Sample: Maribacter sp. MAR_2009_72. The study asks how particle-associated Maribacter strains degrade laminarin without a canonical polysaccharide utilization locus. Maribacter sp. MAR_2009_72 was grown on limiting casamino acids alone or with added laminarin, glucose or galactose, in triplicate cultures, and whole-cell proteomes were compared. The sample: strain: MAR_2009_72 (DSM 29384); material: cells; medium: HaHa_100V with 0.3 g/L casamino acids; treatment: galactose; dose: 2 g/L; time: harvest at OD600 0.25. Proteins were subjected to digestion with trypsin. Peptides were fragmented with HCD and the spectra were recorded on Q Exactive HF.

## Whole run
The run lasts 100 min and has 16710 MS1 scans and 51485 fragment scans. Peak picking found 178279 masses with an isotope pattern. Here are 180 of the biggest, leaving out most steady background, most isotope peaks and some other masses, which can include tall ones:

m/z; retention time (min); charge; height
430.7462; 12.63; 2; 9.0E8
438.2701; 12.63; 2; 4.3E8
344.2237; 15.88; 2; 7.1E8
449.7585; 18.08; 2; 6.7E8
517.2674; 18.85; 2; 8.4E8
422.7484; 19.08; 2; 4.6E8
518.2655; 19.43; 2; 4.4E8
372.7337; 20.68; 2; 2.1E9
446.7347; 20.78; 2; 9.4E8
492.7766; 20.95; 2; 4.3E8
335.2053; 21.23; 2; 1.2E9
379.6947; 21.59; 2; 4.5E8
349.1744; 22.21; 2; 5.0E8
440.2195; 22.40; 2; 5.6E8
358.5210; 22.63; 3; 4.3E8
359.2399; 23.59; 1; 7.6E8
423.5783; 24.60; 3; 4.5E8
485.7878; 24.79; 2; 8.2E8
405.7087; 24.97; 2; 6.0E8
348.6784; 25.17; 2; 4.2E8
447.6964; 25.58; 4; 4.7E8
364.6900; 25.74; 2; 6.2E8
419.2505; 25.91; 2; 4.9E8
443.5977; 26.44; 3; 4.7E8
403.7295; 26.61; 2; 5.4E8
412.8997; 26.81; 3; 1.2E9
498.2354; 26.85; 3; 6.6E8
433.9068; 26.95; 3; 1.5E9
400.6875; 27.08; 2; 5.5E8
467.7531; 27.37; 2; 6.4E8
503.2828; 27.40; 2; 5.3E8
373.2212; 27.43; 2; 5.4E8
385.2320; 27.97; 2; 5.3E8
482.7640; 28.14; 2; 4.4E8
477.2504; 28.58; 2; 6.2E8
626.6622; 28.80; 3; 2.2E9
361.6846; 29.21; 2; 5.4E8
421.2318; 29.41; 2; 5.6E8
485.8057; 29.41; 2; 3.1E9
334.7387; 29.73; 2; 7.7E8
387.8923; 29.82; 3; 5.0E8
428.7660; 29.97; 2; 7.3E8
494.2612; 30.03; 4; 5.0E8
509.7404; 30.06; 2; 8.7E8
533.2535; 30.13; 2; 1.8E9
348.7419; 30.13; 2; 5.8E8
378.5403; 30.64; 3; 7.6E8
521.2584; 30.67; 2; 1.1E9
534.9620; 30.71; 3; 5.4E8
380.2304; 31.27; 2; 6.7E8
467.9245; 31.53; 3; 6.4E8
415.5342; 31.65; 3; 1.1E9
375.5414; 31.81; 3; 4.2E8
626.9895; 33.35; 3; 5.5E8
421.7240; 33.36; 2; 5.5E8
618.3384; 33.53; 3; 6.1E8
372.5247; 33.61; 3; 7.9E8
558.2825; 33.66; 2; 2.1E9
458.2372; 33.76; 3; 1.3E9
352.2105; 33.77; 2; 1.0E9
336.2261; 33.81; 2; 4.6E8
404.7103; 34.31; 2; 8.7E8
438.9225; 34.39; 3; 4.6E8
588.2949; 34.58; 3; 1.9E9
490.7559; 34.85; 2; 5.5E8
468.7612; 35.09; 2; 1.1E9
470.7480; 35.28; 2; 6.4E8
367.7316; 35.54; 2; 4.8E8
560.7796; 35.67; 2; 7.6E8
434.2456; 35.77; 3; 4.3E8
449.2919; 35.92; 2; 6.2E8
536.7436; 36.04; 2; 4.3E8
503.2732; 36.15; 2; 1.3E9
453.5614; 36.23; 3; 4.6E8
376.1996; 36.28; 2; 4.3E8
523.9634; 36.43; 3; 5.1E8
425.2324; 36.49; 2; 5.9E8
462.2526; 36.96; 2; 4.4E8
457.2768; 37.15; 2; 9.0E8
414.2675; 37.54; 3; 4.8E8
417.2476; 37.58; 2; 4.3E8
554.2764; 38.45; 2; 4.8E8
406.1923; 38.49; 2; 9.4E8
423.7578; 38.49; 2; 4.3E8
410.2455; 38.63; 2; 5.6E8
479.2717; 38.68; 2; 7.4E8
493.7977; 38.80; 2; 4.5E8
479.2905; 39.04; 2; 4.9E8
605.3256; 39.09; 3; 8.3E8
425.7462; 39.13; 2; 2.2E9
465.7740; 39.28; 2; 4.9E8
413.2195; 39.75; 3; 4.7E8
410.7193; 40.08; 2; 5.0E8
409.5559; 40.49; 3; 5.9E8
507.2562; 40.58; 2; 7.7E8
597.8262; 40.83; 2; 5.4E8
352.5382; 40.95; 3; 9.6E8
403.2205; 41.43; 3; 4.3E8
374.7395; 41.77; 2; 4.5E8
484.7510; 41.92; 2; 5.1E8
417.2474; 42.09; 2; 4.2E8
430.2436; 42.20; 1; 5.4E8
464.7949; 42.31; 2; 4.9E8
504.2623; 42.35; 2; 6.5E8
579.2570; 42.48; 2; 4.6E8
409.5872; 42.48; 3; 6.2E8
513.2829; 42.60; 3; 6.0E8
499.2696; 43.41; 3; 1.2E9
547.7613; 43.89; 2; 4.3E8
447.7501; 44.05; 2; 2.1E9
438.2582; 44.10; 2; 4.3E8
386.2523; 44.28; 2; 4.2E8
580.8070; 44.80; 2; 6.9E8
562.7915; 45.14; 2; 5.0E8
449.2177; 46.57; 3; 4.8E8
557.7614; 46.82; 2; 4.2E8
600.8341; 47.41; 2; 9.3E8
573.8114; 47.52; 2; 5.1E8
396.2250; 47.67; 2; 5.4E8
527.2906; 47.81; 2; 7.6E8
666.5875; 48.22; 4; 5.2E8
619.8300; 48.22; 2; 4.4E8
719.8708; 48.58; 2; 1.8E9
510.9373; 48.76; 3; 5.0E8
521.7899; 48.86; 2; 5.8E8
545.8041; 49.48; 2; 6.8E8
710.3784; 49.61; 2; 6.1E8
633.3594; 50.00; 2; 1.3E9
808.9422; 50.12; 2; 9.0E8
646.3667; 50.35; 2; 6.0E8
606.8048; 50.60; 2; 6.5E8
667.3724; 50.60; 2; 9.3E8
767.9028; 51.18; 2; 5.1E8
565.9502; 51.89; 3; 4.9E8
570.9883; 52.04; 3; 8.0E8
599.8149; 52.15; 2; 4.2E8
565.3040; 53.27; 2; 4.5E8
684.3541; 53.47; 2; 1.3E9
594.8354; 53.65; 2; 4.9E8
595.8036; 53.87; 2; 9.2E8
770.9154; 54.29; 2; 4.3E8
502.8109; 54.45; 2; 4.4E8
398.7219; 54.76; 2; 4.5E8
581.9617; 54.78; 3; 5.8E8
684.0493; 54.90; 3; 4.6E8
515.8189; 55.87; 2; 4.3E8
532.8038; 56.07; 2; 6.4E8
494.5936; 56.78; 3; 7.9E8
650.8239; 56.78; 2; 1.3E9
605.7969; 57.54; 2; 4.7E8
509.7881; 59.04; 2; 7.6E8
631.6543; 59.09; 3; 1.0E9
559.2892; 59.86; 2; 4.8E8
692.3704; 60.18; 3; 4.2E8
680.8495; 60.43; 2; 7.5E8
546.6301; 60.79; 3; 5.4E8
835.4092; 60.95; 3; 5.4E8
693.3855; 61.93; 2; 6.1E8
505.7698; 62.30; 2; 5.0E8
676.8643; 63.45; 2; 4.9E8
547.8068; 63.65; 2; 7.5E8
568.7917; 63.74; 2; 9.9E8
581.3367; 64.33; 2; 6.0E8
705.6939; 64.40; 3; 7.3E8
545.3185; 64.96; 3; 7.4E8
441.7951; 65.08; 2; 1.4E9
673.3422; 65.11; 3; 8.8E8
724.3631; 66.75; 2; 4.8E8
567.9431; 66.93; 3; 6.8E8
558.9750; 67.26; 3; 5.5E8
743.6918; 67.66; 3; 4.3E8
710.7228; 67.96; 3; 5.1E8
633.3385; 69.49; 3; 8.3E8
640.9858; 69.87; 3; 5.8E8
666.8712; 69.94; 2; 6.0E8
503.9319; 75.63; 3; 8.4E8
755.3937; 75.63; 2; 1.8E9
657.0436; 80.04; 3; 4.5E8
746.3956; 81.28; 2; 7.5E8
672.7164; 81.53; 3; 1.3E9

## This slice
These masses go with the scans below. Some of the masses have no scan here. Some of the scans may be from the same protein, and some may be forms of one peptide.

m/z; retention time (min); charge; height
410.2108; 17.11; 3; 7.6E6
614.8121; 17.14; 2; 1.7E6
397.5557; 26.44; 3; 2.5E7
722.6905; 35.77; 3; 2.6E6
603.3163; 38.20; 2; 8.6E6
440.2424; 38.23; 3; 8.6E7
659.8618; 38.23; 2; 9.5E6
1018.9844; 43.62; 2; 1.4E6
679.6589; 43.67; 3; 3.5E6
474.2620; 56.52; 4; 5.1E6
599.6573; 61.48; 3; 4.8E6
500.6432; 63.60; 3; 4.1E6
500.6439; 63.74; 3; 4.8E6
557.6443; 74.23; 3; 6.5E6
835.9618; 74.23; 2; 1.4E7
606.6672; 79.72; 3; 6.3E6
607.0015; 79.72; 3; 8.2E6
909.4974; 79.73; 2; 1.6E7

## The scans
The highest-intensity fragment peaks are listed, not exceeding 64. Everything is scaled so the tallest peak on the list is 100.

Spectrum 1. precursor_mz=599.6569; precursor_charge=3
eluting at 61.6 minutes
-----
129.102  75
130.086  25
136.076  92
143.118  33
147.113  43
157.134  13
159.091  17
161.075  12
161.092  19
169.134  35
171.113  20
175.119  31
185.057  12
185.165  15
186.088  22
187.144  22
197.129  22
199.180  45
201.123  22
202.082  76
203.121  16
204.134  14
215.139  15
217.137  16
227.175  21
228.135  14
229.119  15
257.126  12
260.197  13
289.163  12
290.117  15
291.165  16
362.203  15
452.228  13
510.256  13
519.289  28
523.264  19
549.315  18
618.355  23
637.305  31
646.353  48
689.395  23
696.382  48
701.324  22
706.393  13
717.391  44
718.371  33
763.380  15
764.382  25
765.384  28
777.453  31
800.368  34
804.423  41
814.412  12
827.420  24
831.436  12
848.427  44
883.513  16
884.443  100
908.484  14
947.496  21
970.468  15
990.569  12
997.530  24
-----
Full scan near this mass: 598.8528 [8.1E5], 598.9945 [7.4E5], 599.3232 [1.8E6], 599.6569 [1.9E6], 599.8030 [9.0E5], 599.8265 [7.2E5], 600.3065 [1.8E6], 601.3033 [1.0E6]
Labelled peaks: 175.12 y1+ +R | 289.16 y2+ +N | 452.23 y3+ +Y | 523.26 y4+ +A | 637.31 y5+ +N | 800.37 y6+ +Y | 970.47 y8+ +GI | 883.51 b8+ | 696.38 b6-NH3+ | 136.08 Imm-Y | 159.09 Imm-W
Sequences that fit:
1. LKGEWVLGIYNAYNR selected as M+1 (99%)
Source protein: TonB-dependent Receptor Plug Domain (SAMN05192545_1519, A0ABY0UDL7, Maribacter dokdonensis)

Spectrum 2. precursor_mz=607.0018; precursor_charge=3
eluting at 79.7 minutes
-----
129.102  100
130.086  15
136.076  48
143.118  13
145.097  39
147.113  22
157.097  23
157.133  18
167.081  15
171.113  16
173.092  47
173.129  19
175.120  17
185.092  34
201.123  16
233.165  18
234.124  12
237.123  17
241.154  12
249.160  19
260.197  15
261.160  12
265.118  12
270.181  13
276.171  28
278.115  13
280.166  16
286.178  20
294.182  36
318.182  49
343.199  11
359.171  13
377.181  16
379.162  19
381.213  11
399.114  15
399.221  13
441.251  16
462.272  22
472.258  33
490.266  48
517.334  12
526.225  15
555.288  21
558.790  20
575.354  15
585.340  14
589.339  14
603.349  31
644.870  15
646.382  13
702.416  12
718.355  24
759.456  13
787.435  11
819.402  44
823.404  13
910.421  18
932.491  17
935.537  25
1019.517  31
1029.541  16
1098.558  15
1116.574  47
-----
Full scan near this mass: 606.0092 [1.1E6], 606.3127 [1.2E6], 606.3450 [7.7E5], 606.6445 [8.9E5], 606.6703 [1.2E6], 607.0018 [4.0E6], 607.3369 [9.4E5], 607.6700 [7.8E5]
Labelled peaks: 294.18 y2+ +KF | 441.25 y3+ +F | 555.29 y4+ +N | 718.36 y5+ +Y | 819.40 y6+ +T | 932.49 y7+ +I | 1019.52 y8+ +S | 1116.57 y9+ +P | 558.79 y9++ | 173.09 b2+ +TA | 286.18 b3+ +I | 490.27 b5+ +FG | 603.35 b6+ +I | 702.42 b7+ +V | 276.17 y2-H2O+ | 1098.56 y9-H2O+ | 472.26 b5-H2O+ | 585.34 b6-H2O+ | 145.10 a2+ | 462.27 a5+ | 575.35 a6+ | 143.12 internal GI-CO | 157.10 internal PS-CO | 167.08 internal PS-H2O | 171.11 internal GI | 173.13 internal SI-CO | 185.09 internal PS | 201.12 internal SI | 233.17 internal IF-CO | 237.12 internal TY-CO | 261.16 internal IF | 265.12 internal TY | 270.18 internal GIV | 278.12 internal YN | 318.18 internal IFG | 379.16 internal TYN | 399.22 internal PSIT | 136.08 Imm-Y
Sequences that fit:
1. TAIFGIVPSITYNFKF selected as M+1 (98%)
Source protein: TonB-dependent Receptor Plug Domain (SAMN05192545_1519, A0ABY0UDL7, Maribacter dokdonensis)

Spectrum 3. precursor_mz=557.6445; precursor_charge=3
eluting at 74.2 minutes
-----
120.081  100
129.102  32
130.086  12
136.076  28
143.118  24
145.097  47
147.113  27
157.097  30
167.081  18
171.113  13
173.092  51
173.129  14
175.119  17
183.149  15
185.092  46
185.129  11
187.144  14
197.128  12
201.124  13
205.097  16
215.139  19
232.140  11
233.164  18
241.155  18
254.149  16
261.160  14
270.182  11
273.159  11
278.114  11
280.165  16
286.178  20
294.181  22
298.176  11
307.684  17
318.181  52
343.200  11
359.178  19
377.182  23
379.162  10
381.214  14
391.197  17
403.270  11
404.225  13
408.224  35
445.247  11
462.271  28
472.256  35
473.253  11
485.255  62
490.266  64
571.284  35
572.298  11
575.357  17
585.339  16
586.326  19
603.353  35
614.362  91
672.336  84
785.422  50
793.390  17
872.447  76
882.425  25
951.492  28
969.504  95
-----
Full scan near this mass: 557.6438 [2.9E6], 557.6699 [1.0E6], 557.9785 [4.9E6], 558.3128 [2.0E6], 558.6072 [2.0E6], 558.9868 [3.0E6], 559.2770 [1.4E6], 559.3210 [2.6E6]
Labelled peaks: 147.11 y1+ +K | 294.18 y2+ +F | 408.22 y3+ +N | 571.28 y4+ +Y | 672.34 y5+ +T | 785.42 y6+ +I | 872.45 y7+ +S | 969.50 y8+ +P | 485.26 y8++ | 173.09 b2+ +TA | 286.18 b3+ +I | 490.27 b5+ +FG | 603.35 b6+ +I | 129.10 y1-H2O+ | 130.09 y1-NH3+ | 391.20 y3-NH3+ | 951.49 y8-H2O+ | 472.26 b5-H2O+ | 585.34 b6-H2O+ | 145.10 a2+ | 462.27 a5+ | 575.36 a6+ | 143.12 internal GI-CO | 157.10 internal PS-CO | 167.08 internal PS-H2O | 171.11 internal GI | 173.13 internal SI-CO | 185.09 internal PS | 185.13 internal AI | 187.14 internal IT-CO | 197.13 internal VP | 201.12 internal SI | 205.10 internal FG | 215.14 internal IT | 233.16 internal IF-CO | 261.16 internal IF | 270.18 internal GIV | 278.11 internal YN | 280.17 internal PSI-H2O | 298.18 internal PSI | 318.18 internal IFG | 379.16 internal TYN | 120.08 Imm-F | 136.08 Imm-Y
Sequences that fit:
1. TAIFGIVPSITYNFK (99%)
Source protein: TonB-dependent Receptor Plug Domain (SAMN05192545_1519, A0ABY0UDL7, Maribacter dokdonensis)

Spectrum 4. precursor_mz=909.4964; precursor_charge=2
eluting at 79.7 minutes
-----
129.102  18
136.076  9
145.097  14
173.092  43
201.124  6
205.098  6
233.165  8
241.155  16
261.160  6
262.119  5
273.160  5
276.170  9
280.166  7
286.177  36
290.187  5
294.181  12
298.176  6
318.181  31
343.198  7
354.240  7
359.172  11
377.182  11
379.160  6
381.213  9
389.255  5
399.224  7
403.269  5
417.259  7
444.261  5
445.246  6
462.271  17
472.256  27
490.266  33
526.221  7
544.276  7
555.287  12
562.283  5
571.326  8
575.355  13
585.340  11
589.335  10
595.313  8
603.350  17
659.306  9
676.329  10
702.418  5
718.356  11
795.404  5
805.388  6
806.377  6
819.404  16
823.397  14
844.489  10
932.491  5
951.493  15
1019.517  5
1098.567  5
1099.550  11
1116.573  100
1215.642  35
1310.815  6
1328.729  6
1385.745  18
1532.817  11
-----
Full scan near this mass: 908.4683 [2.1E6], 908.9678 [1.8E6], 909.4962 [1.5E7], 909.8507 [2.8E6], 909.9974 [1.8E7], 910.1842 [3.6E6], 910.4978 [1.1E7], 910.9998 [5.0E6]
Against scan 3, the neutral mass is about 147.07 Da heavier. The peaks in common include that scan's b2+, b3+, b5+ and b6+. Shifted by that mass: that scan's y1+ to 294.18 (y2+ here), y4+ to 718.36 (y5+ here), y5+ to 819.40 (y6+ here), y6+ to 932.49 (y7+ here), y7+ to 1019.52 (y8+ here).
Labelled peaks: 294.18 y2+ +KF | 718.36 y5+ +YNF | 819.40 y6+ +T | 932.49 y7+ +I | 1019.52 y8+ +S | 1116.57 y9+ +P | 1215.64 y10+ +V | 1328.73 y11+ +I | 1385.75 y12+ +G | 1532.82 y13+ +F | 173.09 b2+ +TA | 286.18 b3+ +I | 490.27 b5+ +FG | 603.35 b6+ +I | 702.42 b7+ +V | 276.17 y2-H2O+ | 1098.57 y9-H2O+ | 1099.55 y9-NH3+ | 472.26 b5-H2O+ | 585.34 b6-H2O+ | 145.10 a2+ | 462.27 a5+ | 575.36 a6+ | 201.12 internal SI | 205.10 internal FG | 233.17 internal IF-CO | 261.16 internal IF | 262.12 internal NF | 280.17 internal PSI-H2O | 298.18 internal PSI | 318.18 internal IFG | 379.16 internal TYN | 399.22 internal PSIT | 676.33 internal PSITYN | 136.08 Imm-Y
Sequences that fit:
1. TAIFGIVPSITYNFKF (99%)
Source protein: TonB-dependent Receptor Plug Domain (SAMN05192545_1519, A0ABY0UDL7, Maribacter dokdonensis)

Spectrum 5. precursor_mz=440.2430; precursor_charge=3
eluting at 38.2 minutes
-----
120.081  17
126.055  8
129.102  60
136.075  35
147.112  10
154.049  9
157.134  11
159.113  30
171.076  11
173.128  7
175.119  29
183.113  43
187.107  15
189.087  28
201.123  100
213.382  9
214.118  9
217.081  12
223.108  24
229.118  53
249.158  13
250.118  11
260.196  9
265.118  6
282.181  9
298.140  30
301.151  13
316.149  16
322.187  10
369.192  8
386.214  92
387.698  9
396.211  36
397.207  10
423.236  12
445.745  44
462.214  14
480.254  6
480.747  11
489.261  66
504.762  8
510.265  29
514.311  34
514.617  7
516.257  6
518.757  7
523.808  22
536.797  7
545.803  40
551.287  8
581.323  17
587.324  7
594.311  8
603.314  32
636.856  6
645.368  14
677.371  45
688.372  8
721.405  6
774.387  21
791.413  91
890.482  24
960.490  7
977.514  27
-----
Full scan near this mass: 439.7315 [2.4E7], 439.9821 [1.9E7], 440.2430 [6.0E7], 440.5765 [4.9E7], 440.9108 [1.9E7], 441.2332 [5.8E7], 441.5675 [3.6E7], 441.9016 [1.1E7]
Labelled peaks: 175.12 y1+ +R | 386.21 y3+ +PN | 514.31 y4+ +K | 677.37 y5+ +Y | 791.41 y6+ +N | 396.21 y6++ | 890.48 y7+ +V | 445.75 y7++ | 977.51 y8+ +S | 489.26 y8++ | 545.80 y9++ +L | 603.31 y10++ +D | 229.12 b2+ +LD | 369.19 y3-NH3+ | 774.39 y6-NH3+ | 387.70 y6-NH3++ | 960.49 y8-NH3+ | 480.25 y8-H2O++ | 480.75 y8-NH3++ | 536.80 y9-H2O++ | 594.31 y10-H2O++ | 201.12 a2+ | 159.11 internal SV-CO | 187.11 internal SV | 214.12 internal VN | 298.14 internal DLS-H2O | 301.15 internal SVN | 316.15 internal DLS | 136.08 Imm-Y
Sequences that fit:
1. LDLSVNYKPNR (99%)
Source protein: TonB-dependent Receptor Plug Domain (SAMN05192545_1519, A0ABY0UDL7, Maribacter dokdonensis)

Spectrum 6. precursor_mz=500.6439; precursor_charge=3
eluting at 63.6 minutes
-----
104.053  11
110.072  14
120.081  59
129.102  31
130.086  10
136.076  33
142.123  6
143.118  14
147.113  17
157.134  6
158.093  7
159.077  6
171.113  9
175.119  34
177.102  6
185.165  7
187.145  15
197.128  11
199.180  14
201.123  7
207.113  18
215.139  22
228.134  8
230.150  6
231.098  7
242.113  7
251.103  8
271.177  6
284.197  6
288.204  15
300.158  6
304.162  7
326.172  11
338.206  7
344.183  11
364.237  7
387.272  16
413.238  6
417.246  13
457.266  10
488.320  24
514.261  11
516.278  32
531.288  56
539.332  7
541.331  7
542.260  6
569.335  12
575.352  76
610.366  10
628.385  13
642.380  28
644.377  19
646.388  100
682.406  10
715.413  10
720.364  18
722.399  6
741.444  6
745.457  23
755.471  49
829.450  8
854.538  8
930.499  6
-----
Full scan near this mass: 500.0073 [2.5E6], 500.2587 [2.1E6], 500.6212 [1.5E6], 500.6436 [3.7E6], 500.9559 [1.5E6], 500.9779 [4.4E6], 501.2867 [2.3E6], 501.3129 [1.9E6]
Labelled peaks: 175.12 y1+ +R | 288.20 y2+ +L | 387.27 y3+ +V | 488.32 y4+ +T | 575.35 y5+ +S | 646.39 y6+ +A | 745.46 y7+ +V | 230.15 b2+ +TK | 642.38 b6+ | 755.47 b7+ +L | 854.54 b8+ +V | 158.09 y1-NH3+ | 271.18 y2-NH3+ | 628.39 y6-H2O+ | 284.20 internal LLG | 413.24 internal ELLG
Sequences that fit:
1. TKELLGLVASTVLR (98%)
Source protein: Alkylhydroperoxidase AhpD family core domain-containing protein (SAMN05192540_2326, A0A1H4PNJ2, Maribacter dokdonensis)
Apparently also in the isolation window: ITEILTNALNIER, 3+, precursor 500.62. Ions: 215.14 b2+ | 304.16 y2+ | 344.18 b3+ | 417.25 y3+ | 457.27 b4+ | 531.29 y4+ | 644.38 y5+ | 715.41 y6+ | 829.45 y7+ | 930.50 y8+

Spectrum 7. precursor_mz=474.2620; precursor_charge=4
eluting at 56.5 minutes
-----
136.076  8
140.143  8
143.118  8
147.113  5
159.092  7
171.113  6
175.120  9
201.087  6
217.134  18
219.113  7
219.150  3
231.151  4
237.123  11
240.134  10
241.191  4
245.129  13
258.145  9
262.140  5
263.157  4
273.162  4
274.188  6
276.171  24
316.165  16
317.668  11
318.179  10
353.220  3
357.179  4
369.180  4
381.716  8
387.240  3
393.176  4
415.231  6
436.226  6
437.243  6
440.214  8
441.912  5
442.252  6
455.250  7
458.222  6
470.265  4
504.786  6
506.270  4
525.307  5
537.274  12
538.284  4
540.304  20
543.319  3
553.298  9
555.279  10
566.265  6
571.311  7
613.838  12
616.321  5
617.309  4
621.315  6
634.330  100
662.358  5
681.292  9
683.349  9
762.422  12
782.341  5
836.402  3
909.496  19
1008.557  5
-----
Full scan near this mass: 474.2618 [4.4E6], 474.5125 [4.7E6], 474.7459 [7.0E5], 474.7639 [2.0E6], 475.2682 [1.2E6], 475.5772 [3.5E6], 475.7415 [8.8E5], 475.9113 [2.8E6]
Labelled peaks: 175.12 y1+ +R | 436.23 y4+ +GFG | 537.27 y5+ +T | 634.33 y6+ +P | 317.67 y6++ | 762.42 y7+ +K | 381.72 y7++ | 909.50 y8+ +F | 455.25 y8++ | 1008.56 y9+ +V | 504.79 y9++ | 540.30 y10++ +A | 613.84 y11++ +F | 662.36 y12++ +P | 441.91 y12+++ | 258.15 b2+ +EK | 458.22 b4+ +EA | 571.31 b5+ +I | 616.32 y6-H2O+ | 617.31 y6-NH3+ | 240.13 b2-H2O+ | 369.18 b3-H2O+ | 440.21 b4-H2O+ | 553.30 b5-H2O+ | 143.12 internal AV-CO | 171.11 internal AV | 201.09 internal EA | 217.13 internal PF-CO | 219.11 internal FA | 245.13 internal PF | 276.17 internal FK | 316.17 internal PFA | 318.18 internal FAV | 415.23 internal PFAV
Sequences that fit:
1. EKEAIPFAVFKPTGFGR (99%)

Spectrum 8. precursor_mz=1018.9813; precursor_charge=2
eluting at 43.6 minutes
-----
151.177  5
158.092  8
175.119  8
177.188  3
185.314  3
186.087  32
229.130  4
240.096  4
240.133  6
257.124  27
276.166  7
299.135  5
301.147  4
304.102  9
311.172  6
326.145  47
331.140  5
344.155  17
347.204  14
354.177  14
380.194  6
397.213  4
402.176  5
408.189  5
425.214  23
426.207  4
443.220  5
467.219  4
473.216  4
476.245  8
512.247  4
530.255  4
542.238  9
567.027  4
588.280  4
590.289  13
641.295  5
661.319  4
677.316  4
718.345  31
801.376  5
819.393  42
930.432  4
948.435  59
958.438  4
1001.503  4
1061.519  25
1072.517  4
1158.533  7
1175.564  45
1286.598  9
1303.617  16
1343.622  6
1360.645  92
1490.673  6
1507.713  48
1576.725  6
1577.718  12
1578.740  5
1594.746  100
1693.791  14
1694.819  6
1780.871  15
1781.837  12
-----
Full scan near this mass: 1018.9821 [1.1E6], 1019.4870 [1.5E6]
Labelled peaks: 175.12 y1+ +R | 276.17 y2+ +T | 347.20 y3+ +A | 476.25 y4+ +E | 590.29 y5+ +N | 661.32 y6+ +A | 718.35 y7+ +G | 819.39 y8+ +T | 948.44 y9+ +E | 1061.52 y10+ +I | 1175.56 y11+ +N | 588.28 y11++ | 1303.62 y12+ +Q | 1360.65 y13+ +G | 1507.71 y14+ +F | 1594.75 y15+ +S | 1693.79 y16+ +V | 186.09 b2+ +NA | 257.12 b3+ +A | 344.16 b4+ +S | 443.22 b5+ +V | 530.26 b6+ +S | 677.32 b7+ +F | 801.38 y8-H2O+ | 930.43 y9-H2O+ | 1158.53 y11-NH3+ | 1286.60 y12-NH3+ | 1343.62 y13-NH3+ | 1490.67 y14-NH3+ | 1576.73 y15-H2O+ | 1577.72 y15-NH3+ | 240.10 b3-NH3+ | 326.15 b4-H2O+ | 425.21 b5-H2O+ | 512.25 b6-H2O+ | 958.44 b10-H2O+ | 1072.52 b11-NH3+ | 158.09 a2+ | 229.13 a3+
Sequences that fit:
1. NAASVSFGQNIETGANEATR (99%)
Source protein: TonB-dependent Receptor Plug Domain (SAMN05192545_1519, A0ABY0UDL7, Maribacter dokdonensis)

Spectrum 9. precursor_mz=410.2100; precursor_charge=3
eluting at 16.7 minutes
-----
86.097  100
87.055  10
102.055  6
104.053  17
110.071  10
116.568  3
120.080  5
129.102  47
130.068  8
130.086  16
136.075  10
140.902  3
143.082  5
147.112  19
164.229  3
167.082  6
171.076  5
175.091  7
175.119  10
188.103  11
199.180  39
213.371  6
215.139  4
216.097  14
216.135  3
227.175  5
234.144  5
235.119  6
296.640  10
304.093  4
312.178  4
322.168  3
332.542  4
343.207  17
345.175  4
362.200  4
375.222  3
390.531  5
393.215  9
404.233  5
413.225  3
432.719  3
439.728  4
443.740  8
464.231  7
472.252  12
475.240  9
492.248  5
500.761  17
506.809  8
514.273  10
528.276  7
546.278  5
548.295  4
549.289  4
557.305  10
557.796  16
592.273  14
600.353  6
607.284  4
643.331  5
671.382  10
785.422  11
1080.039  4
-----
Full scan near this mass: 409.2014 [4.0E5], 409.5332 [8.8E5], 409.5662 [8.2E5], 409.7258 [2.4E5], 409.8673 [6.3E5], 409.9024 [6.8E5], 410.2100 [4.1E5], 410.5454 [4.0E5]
Labelled peaks: 175.12 y1+ +R | 312.18 y2+ +H | 475.24 y3+ +Y | 546.28 y4+ +A | 643.33 y5+ +P | 322.17 y5++ | 514.27 y8++ +DRL | 557.80 y9++ +S | 87.06 a1+ | 86.10 Imm-L/I | 110.07 Imm-H | 136.08 Imm-Y
Sequences that fit:
1. NSDRLPAYHR (99%)
Source protein: TonB-dependent Receptor Plug Domain (SAMN05192545_1519, A0ABY0UDL7, Maribacter dokdonensis)
Apparently also in the isolation window: LLNTNAKEPAR, 3+, precursor 409.57. Ions: 227.18 b2+ | 343.21 y3+ | 472.25 y4+ | 671.38 y6+ | 785.42 y7+

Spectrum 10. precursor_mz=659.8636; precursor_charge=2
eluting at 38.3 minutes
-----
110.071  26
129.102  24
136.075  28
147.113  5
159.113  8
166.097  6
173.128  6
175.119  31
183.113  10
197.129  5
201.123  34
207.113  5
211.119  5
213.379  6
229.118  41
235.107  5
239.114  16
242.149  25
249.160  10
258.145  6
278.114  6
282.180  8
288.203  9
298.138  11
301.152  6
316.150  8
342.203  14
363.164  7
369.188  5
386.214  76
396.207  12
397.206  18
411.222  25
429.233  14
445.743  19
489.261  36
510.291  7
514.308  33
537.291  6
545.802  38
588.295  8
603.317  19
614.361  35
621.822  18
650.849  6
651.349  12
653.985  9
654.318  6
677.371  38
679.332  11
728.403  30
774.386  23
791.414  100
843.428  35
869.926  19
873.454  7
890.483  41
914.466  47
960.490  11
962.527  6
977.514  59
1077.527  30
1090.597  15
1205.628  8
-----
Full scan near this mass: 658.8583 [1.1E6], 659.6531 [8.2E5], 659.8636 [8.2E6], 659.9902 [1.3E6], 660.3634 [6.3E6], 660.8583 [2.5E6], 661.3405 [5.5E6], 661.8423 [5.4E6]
The same neutral mass as scan 5, in a different charge state and at about the same time. The peaks in common include that scan's y6+, y6++, y7+, y7++, y8+, y8++, y9++ and y10++.
Labelled peaks: 175.12 y1+ +R | 386.21 y3+ +PN | 514.31 y4+ +K | 677.37 y5+ +Y | 791.41 y6+ +N | 396.21 y6++ | 890.48 y7+ +V | 445.74 y7++ | 977.51 y8+ +S | 489.26 y8++ | 1090.60 y9+ +L | 545.80 y9++ | 1205.63 y10+ +D | 603.32 y10++ | 229.12 b2+ +LD | 342.20 b3+ +L | 429.23 b4+ +S | 369.19 y3-NH3+ | 774.39 y6-NH3+ | 873.45 y7-NH3+ | 960.49 y8-NH3+ | 537.29 y9-NH3++ | 411.22 b4-H2O+ | 510.29 b5-H2O+ | 201.12 a2+ | 650.85 p-H2O++ | 651.35 p-NH3++ | 278.11 internal NY | 298.14 internal DLS-H2O | 301.15 internal SVN | 316.15 internal DLS | 136.08 Imm-Y
Sequences that fit:
1. LDLSVNYKPNR (90%)
Source protein: TonB-dependent Receptor Plug Domain (SAMN05192545_1519, A0ABY0UDL7, Maribacter dokdonensis)

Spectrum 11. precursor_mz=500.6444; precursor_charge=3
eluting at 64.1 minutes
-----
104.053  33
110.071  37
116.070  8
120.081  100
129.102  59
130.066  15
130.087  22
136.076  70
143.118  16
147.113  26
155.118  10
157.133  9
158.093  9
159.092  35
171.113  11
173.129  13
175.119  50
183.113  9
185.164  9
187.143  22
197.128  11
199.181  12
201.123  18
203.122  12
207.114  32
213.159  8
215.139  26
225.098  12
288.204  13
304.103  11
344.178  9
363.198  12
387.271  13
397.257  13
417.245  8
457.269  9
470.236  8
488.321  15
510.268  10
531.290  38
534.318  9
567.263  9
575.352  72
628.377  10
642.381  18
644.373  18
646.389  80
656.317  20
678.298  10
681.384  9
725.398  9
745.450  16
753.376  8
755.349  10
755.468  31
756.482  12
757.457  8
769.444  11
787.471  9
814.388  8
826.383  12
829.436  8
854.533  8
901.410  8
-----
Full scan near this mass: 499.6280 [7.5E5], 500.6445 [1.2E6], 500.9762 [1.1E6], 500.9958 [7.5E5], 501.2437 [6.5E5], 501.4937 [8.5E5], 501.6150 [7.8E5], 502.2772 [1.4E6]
The same precursor as scan 6. Shared peaks include scan 6's b8+, y1+, y2+, y3+, y4+, y5+, y6+ and y7+.
Labelled peaks: 175.12 y1+ +R | 288.20 y2+ +L | 387.27 y3+ +V | 488.32 y4+ +T | 575.35 y5+ +S | 646.39 y6+ +A | 745.45 y7+ +V | 642.38 b6+ | 755.47 b7+ +L | 854.53 b8+ +V | 158.09 y1-NH3+ | 628.38 y6-H2O+
Sequences that fit:
1. TKELLGLVASTVLR (98%)
Source protein: Alkylhydroperoxidase AhpD family core domain-containing protein (SAMN05192540_2326, A0A1H4PNJ2, Maribacter dokdonensis)

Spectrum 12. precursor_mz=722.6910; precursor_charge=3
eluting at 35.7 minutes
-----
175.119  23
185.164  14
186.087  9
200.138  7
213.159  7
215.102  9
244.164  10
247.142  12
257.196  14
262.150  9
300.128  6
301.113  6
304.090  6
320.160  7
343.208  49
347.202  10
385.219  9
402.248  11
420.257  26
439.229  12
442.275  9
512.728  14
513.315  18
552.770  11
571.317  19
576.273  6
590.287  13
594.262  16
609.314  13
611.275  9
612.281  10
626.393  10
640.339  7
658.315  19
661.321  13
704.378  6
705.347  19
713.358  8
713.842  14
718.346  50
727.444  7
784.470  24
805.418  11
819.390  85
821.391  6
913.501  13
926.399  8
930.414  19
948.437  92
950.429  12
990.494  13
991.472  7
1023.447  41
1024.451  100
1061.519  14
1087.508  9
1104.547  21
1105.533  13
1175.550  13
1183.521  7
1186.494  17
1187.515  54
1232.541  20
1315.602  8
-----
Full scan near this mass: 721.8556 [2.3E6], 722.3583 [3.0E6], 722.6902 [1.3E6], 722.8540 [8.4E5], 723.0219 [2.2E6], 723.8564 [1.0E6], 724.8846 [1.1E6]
Labelled peaks: 175.12 y1+ +R | 347.20 y3+ +AT | 590.29 y5+ +NE | 661.32 y6+ +A | 718.35 y7+ +G | 819.39 y8+ +T | 948.44 y9+ +E | 1061.52 y10+ +I | 1175.55 y11+ +N | 385.22 b4+ | 571.32 b6+ +SV | 805.42 b8+ +SF | 990.49 b10+ +GQ | 1104.55 b11+ +N | 552.77 b11++ | 609.31 b12++ +I | 930.41 y9-H2O+ | 640.34 b7-H2O+ | 1087.51 b11-NH3+ | 300.13 internal GQN
Sequences that fit:
1. KNAASVSFGQNIETGANEATR selected as M+1 (99%)
Source protein: TonB-dependent Receptor Plug Domain (SAMN05192545_1519, A0ABY0UDL7, Maribacter dokdonensis)

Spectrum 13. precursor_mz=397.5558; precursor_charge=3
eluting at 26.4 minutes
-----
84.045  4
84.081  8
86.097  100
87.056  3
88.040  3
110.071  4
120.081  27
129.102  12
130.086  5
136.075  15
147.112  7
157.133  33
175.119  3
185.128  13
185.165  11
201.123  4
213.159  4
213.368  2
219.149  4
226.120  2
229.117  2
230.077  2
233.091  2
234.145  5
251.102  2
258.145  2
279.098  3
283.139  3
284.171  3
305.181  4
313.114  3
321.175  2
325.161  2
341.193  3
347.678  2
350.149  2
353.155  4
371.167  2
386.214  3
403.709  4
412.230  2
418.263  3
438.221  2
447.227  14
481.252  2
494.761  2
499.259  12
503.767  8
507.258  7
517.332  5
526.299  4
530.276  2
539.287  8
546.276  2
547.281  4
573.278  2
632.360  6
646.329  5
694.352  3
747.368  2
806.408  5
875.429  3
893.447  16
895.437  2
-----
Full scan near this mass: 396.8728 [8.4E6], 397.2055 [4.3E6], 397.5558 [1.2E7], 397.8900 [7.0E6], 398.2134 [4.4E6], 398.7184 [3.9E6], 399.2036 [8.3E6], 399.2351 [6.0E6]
Labelled peaks: 147.11 y1+ +K | 234.15 y2+ +S | 321.18 y3+ +S | 507.26 y4+ +W | 806.41 y7+ +GNK | 403.71 y7++ | 893.45 y8+ +S | 447.23 y8++ | 503.77 y9++ +L | 539.29 y10++ +A | 185.13 b2+ +IA | 129.10 y1-H2O+ | 130.09 y1-NH3+ | 875.43 y8-H2O+ | 438.22 y8-H2O++ | 494.76 y9-H2O++ | 530.28 y10-H2O++ | 157.13 a2+ | 201.12 internal LS | 258.15 internal LSG | 84.08 Imm-K-NH3 | 86.10 Imm-L/I | 87.06 Imm-N
Sequences that fit:
1. IALSGNKWSSK (99%)
Apparently also in the isolation window: VLDNTFSAGHK, 3+, precursor 396.87. Ions: 213.16 b2+ | 284.17 y2+ | 341.19 y3+ | 412.23 y4+ | 499.26 y5+ | 646.33 y6+

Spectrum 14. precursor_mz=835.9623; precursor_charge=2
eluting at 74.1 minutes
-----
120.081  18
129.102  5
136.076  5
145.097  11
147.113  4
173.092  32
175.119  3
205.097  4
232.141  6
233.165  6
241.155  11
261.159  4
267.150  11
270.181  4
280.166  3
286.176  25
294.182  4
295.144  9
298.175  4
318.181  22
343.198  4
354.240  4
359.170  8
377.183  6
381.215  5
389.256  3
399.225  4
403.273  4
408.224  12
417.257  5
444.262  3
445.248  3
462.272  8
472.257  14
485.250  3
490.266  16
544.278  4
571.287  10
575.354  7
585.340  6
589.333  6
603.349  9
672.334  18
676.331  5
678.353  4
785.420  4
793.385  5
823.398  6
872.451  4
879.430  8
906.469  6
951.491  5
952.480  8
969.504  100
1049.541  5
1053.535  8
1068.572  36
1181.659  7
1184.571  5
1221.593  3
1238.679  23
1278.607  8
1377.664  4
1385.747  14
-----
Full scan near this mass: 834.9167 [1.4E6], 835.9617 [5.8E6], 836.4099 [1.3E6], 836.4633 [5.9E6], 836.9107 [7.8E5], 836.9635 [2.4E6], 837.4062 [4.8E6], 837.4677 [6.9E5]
Same neutral mass as scan 3, in a different charge state and at about the same time. Shared peaks include that scan's y1+, y2+, y3+, y4+, y5+, y6+, y7+ and y8+.
Labelled peaks: 147.11 y1+ +K | 294.18 y2+ +F | 408.22 y3+ +N | 571.29 y4+ +Y | 672.33 y5+ +T | 785.42 y6+ +I | 872.45 y7+ +S | 969.50 y8+ +P | 1068.57 y9+ +V | 1181.66 y10+ +I | 1238.68 y11+ +G | 1385.75 y12+ +F | 173.09 b2+ +TA | 286.18 b3+ +I | 490.27 b5+ +FG | 603.35 b6+ +I | 129.10 y1-H2O+ | 951.49 y8-H2O+ | 952.48 y8-NH3+ | 472.26 b5-H2O+ | 585.34 b6-H2O+ | 145.10 a2+ | 462.27 a5+ | 575.35 a6+ | 205.10 internal FG | 233.17 internal IF-CO | 261.16 internal IF | 270.18 internal GIV | 280.17 internal PSI-H2O | 298.18 internal PSI | 318.18 internal IFG | 399.23 internal PSIT | 676.33 internal PSITYN | 120.08 Imm-F | 136.08 Imm-Y
Sequences that fit:
1. TAIFGIVPSITYNFK (99%)
Source protein: TonB-dependent Receptor Plug Domain (SAMN05192545_1519, A0ABY0UDL7, Maribacter dokdonensis)
Apparently also in the isolation window: FFVGGDGLGNFTLDGR, 2+, precursor 836.41. Ions: 175.12 y1+ | 232.14 y2+ | 295.14 b2+ | 793.39 b8+ | 879.43 y8+ | 1049.54 y10+ | 1221.59 y12+ | 1278.61 y13+

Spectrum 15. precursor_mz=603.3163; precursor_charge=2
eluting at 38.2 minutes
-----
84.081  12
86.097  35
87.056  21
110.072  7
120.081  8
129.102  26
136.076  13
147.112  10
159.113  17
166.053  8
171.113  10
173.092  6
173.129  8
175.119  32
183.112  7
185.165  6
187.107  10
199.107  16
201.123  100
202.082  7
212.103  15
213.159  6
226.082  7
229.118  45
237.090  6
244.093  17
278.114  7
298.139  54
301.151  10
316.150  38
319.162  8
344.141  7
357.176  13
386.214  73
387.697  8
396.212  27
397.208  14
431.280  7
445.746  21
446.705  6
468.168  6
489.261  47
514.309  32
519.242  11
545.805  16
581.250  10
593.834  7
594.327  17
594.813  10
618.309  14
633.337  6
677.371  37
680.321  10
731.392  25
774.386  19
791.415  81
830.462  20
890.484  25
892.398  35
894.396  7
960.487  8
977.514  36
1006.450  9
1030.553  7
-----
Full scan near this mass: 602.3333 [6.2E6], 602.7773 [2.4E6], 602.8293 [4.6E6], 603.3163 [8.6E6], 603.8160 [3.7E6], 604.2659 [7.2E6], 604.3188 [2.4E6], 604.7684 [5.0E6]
Compared with scan 5, this peptide measures about 113.09 Da lighter. Recurring here: scan 5's y5+, y6+, y6++, y7+, y7++, y8+, y8++ and y9++.
Labelled peaks: 175.12 y1+ +R | 386.21 y3+ +PN | 514.31 y4+ +K | 677.37 y5+ +Y | 791.42 y6+ +N | 396.21 y6++ | 890.48 y7+ +V | 445.75 y7++ | 977.51 y8+ +S | 489.26 y8++ | 545.81 y9++ +L | 229.12 b2+ +DL | 316.15 b3+ +S | 774.39 y6-NH3+ | 387.70 y6-NH3++ | 960.49 y8-NH3+ | 298.14 b3-H2O+ | 397.21 b4-H2O+ | 201.12 a2+ | 159.11 internal SV-CO | 187.11 internal SV | 212.10 internal PN | 278.11 internal NY | 301.15 internal SVN | 84.08 Imm-K-NH3 | 86.10 Imm-L/I | 87.06 Imm-N | 136.08 Imm-Y
Sequences that fit:
1. DLSVNYKPNR (99%)
Source protein: TonB-dependent Receptor Plug Domain (SAMN05192545_1519, A0ABY0UDL7, Maribacter dokdonensis)

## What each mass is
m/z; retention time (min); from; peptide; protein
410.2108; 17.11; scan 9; NSDRLPAYHR; TonB-dependent Receptor Plug Domain (A0ABY0UDL7)
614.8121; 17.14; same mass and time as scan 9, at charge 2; NSDRLPAYHR; TonB-dependent Receptor Plug Domain (A0ABY0UDL7)
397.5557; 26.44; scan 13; IALSGNKWSSK; -
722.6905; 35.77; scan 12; KNAASVSFGQNIETGANEATR selected as M+1; TonB-dependent Receptor Plug Domain (A0ABY0UDL7)
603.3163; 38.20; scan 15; DLSVNYKPNR; TonB-dependent Receptor Plug Domain (A0ABY0UDL7)
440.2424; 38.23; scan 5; LDLSVNYKPNR; TonB-dependent Receptor Plug Domain (A0ABY0UDL7)
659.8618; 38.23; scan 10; LDLSVNYKPNR; TonB-dependent Receptor Plug Domain (A0ABY0UDL7)
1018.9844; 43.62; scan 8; NAASVSFGQNIETGANEATR; TonB-dependent Receptor Plug Domain (A0ABY0UDL7)
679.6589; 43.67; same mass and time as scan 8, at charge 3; NAASVSFGQNIETGANEATR; TonB-dependent Receptor Plug Domain (A0ABY0UDL7)
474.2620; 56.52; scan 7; EKEAIPFAVFKPTGFGR; -
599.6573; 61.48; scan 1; LKGEWVLGIYNAYNR selected as M+1; TonB-dependent Receptor Plug Domain (A0ABY0UDL7)
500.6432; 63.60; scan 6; TKELLGLVASTVLR; Alkylhydroperoxidase AhpD family core domain-containing protein (A0A1H4PNJ2)
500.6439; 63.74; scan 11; TKELLGLVASTVLR; Alkylhydroperoxidase AhpD family core domain-containing protein (A0A1H4PNJ2)
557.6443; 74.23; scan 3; TAIFGIVPSITYNFK; TonB-dependent Receptor Plug Domain (A0ABY0UDL7)
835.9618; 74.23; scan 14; TAIFGIVPSITYNFK; TonB-dependent Receptor Plug Domain (A0ABY0UDL7)
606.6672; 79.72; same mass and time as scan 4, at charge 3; TAIFGIVPSITYNFKF; TonB-dependent Receptor Plug Domain (A0ABY0UDL7)
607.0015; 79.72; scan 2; TAIFGIVPSITYNFKF selected as M+1; TonB-dependent Receptor Plug Domain (A0ABY0UDL7)
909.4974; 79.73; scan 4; TAIFGIVPSITYNFKF; TonB-dependent Receptor Plug Domain (A0ABY0UDL7)

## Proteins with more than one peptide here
- Scans 1, 2, 3, 4, 5, 8, 9, 10, 12, 14 and 15: 8 peptides of TonB-dependent Receptor Plug Domain (SAMN05192545_1519, A0ABY0UDL7, Maribacter dokdonensis). These scans cover residues 725-745 and 751-802 of its 802 residues.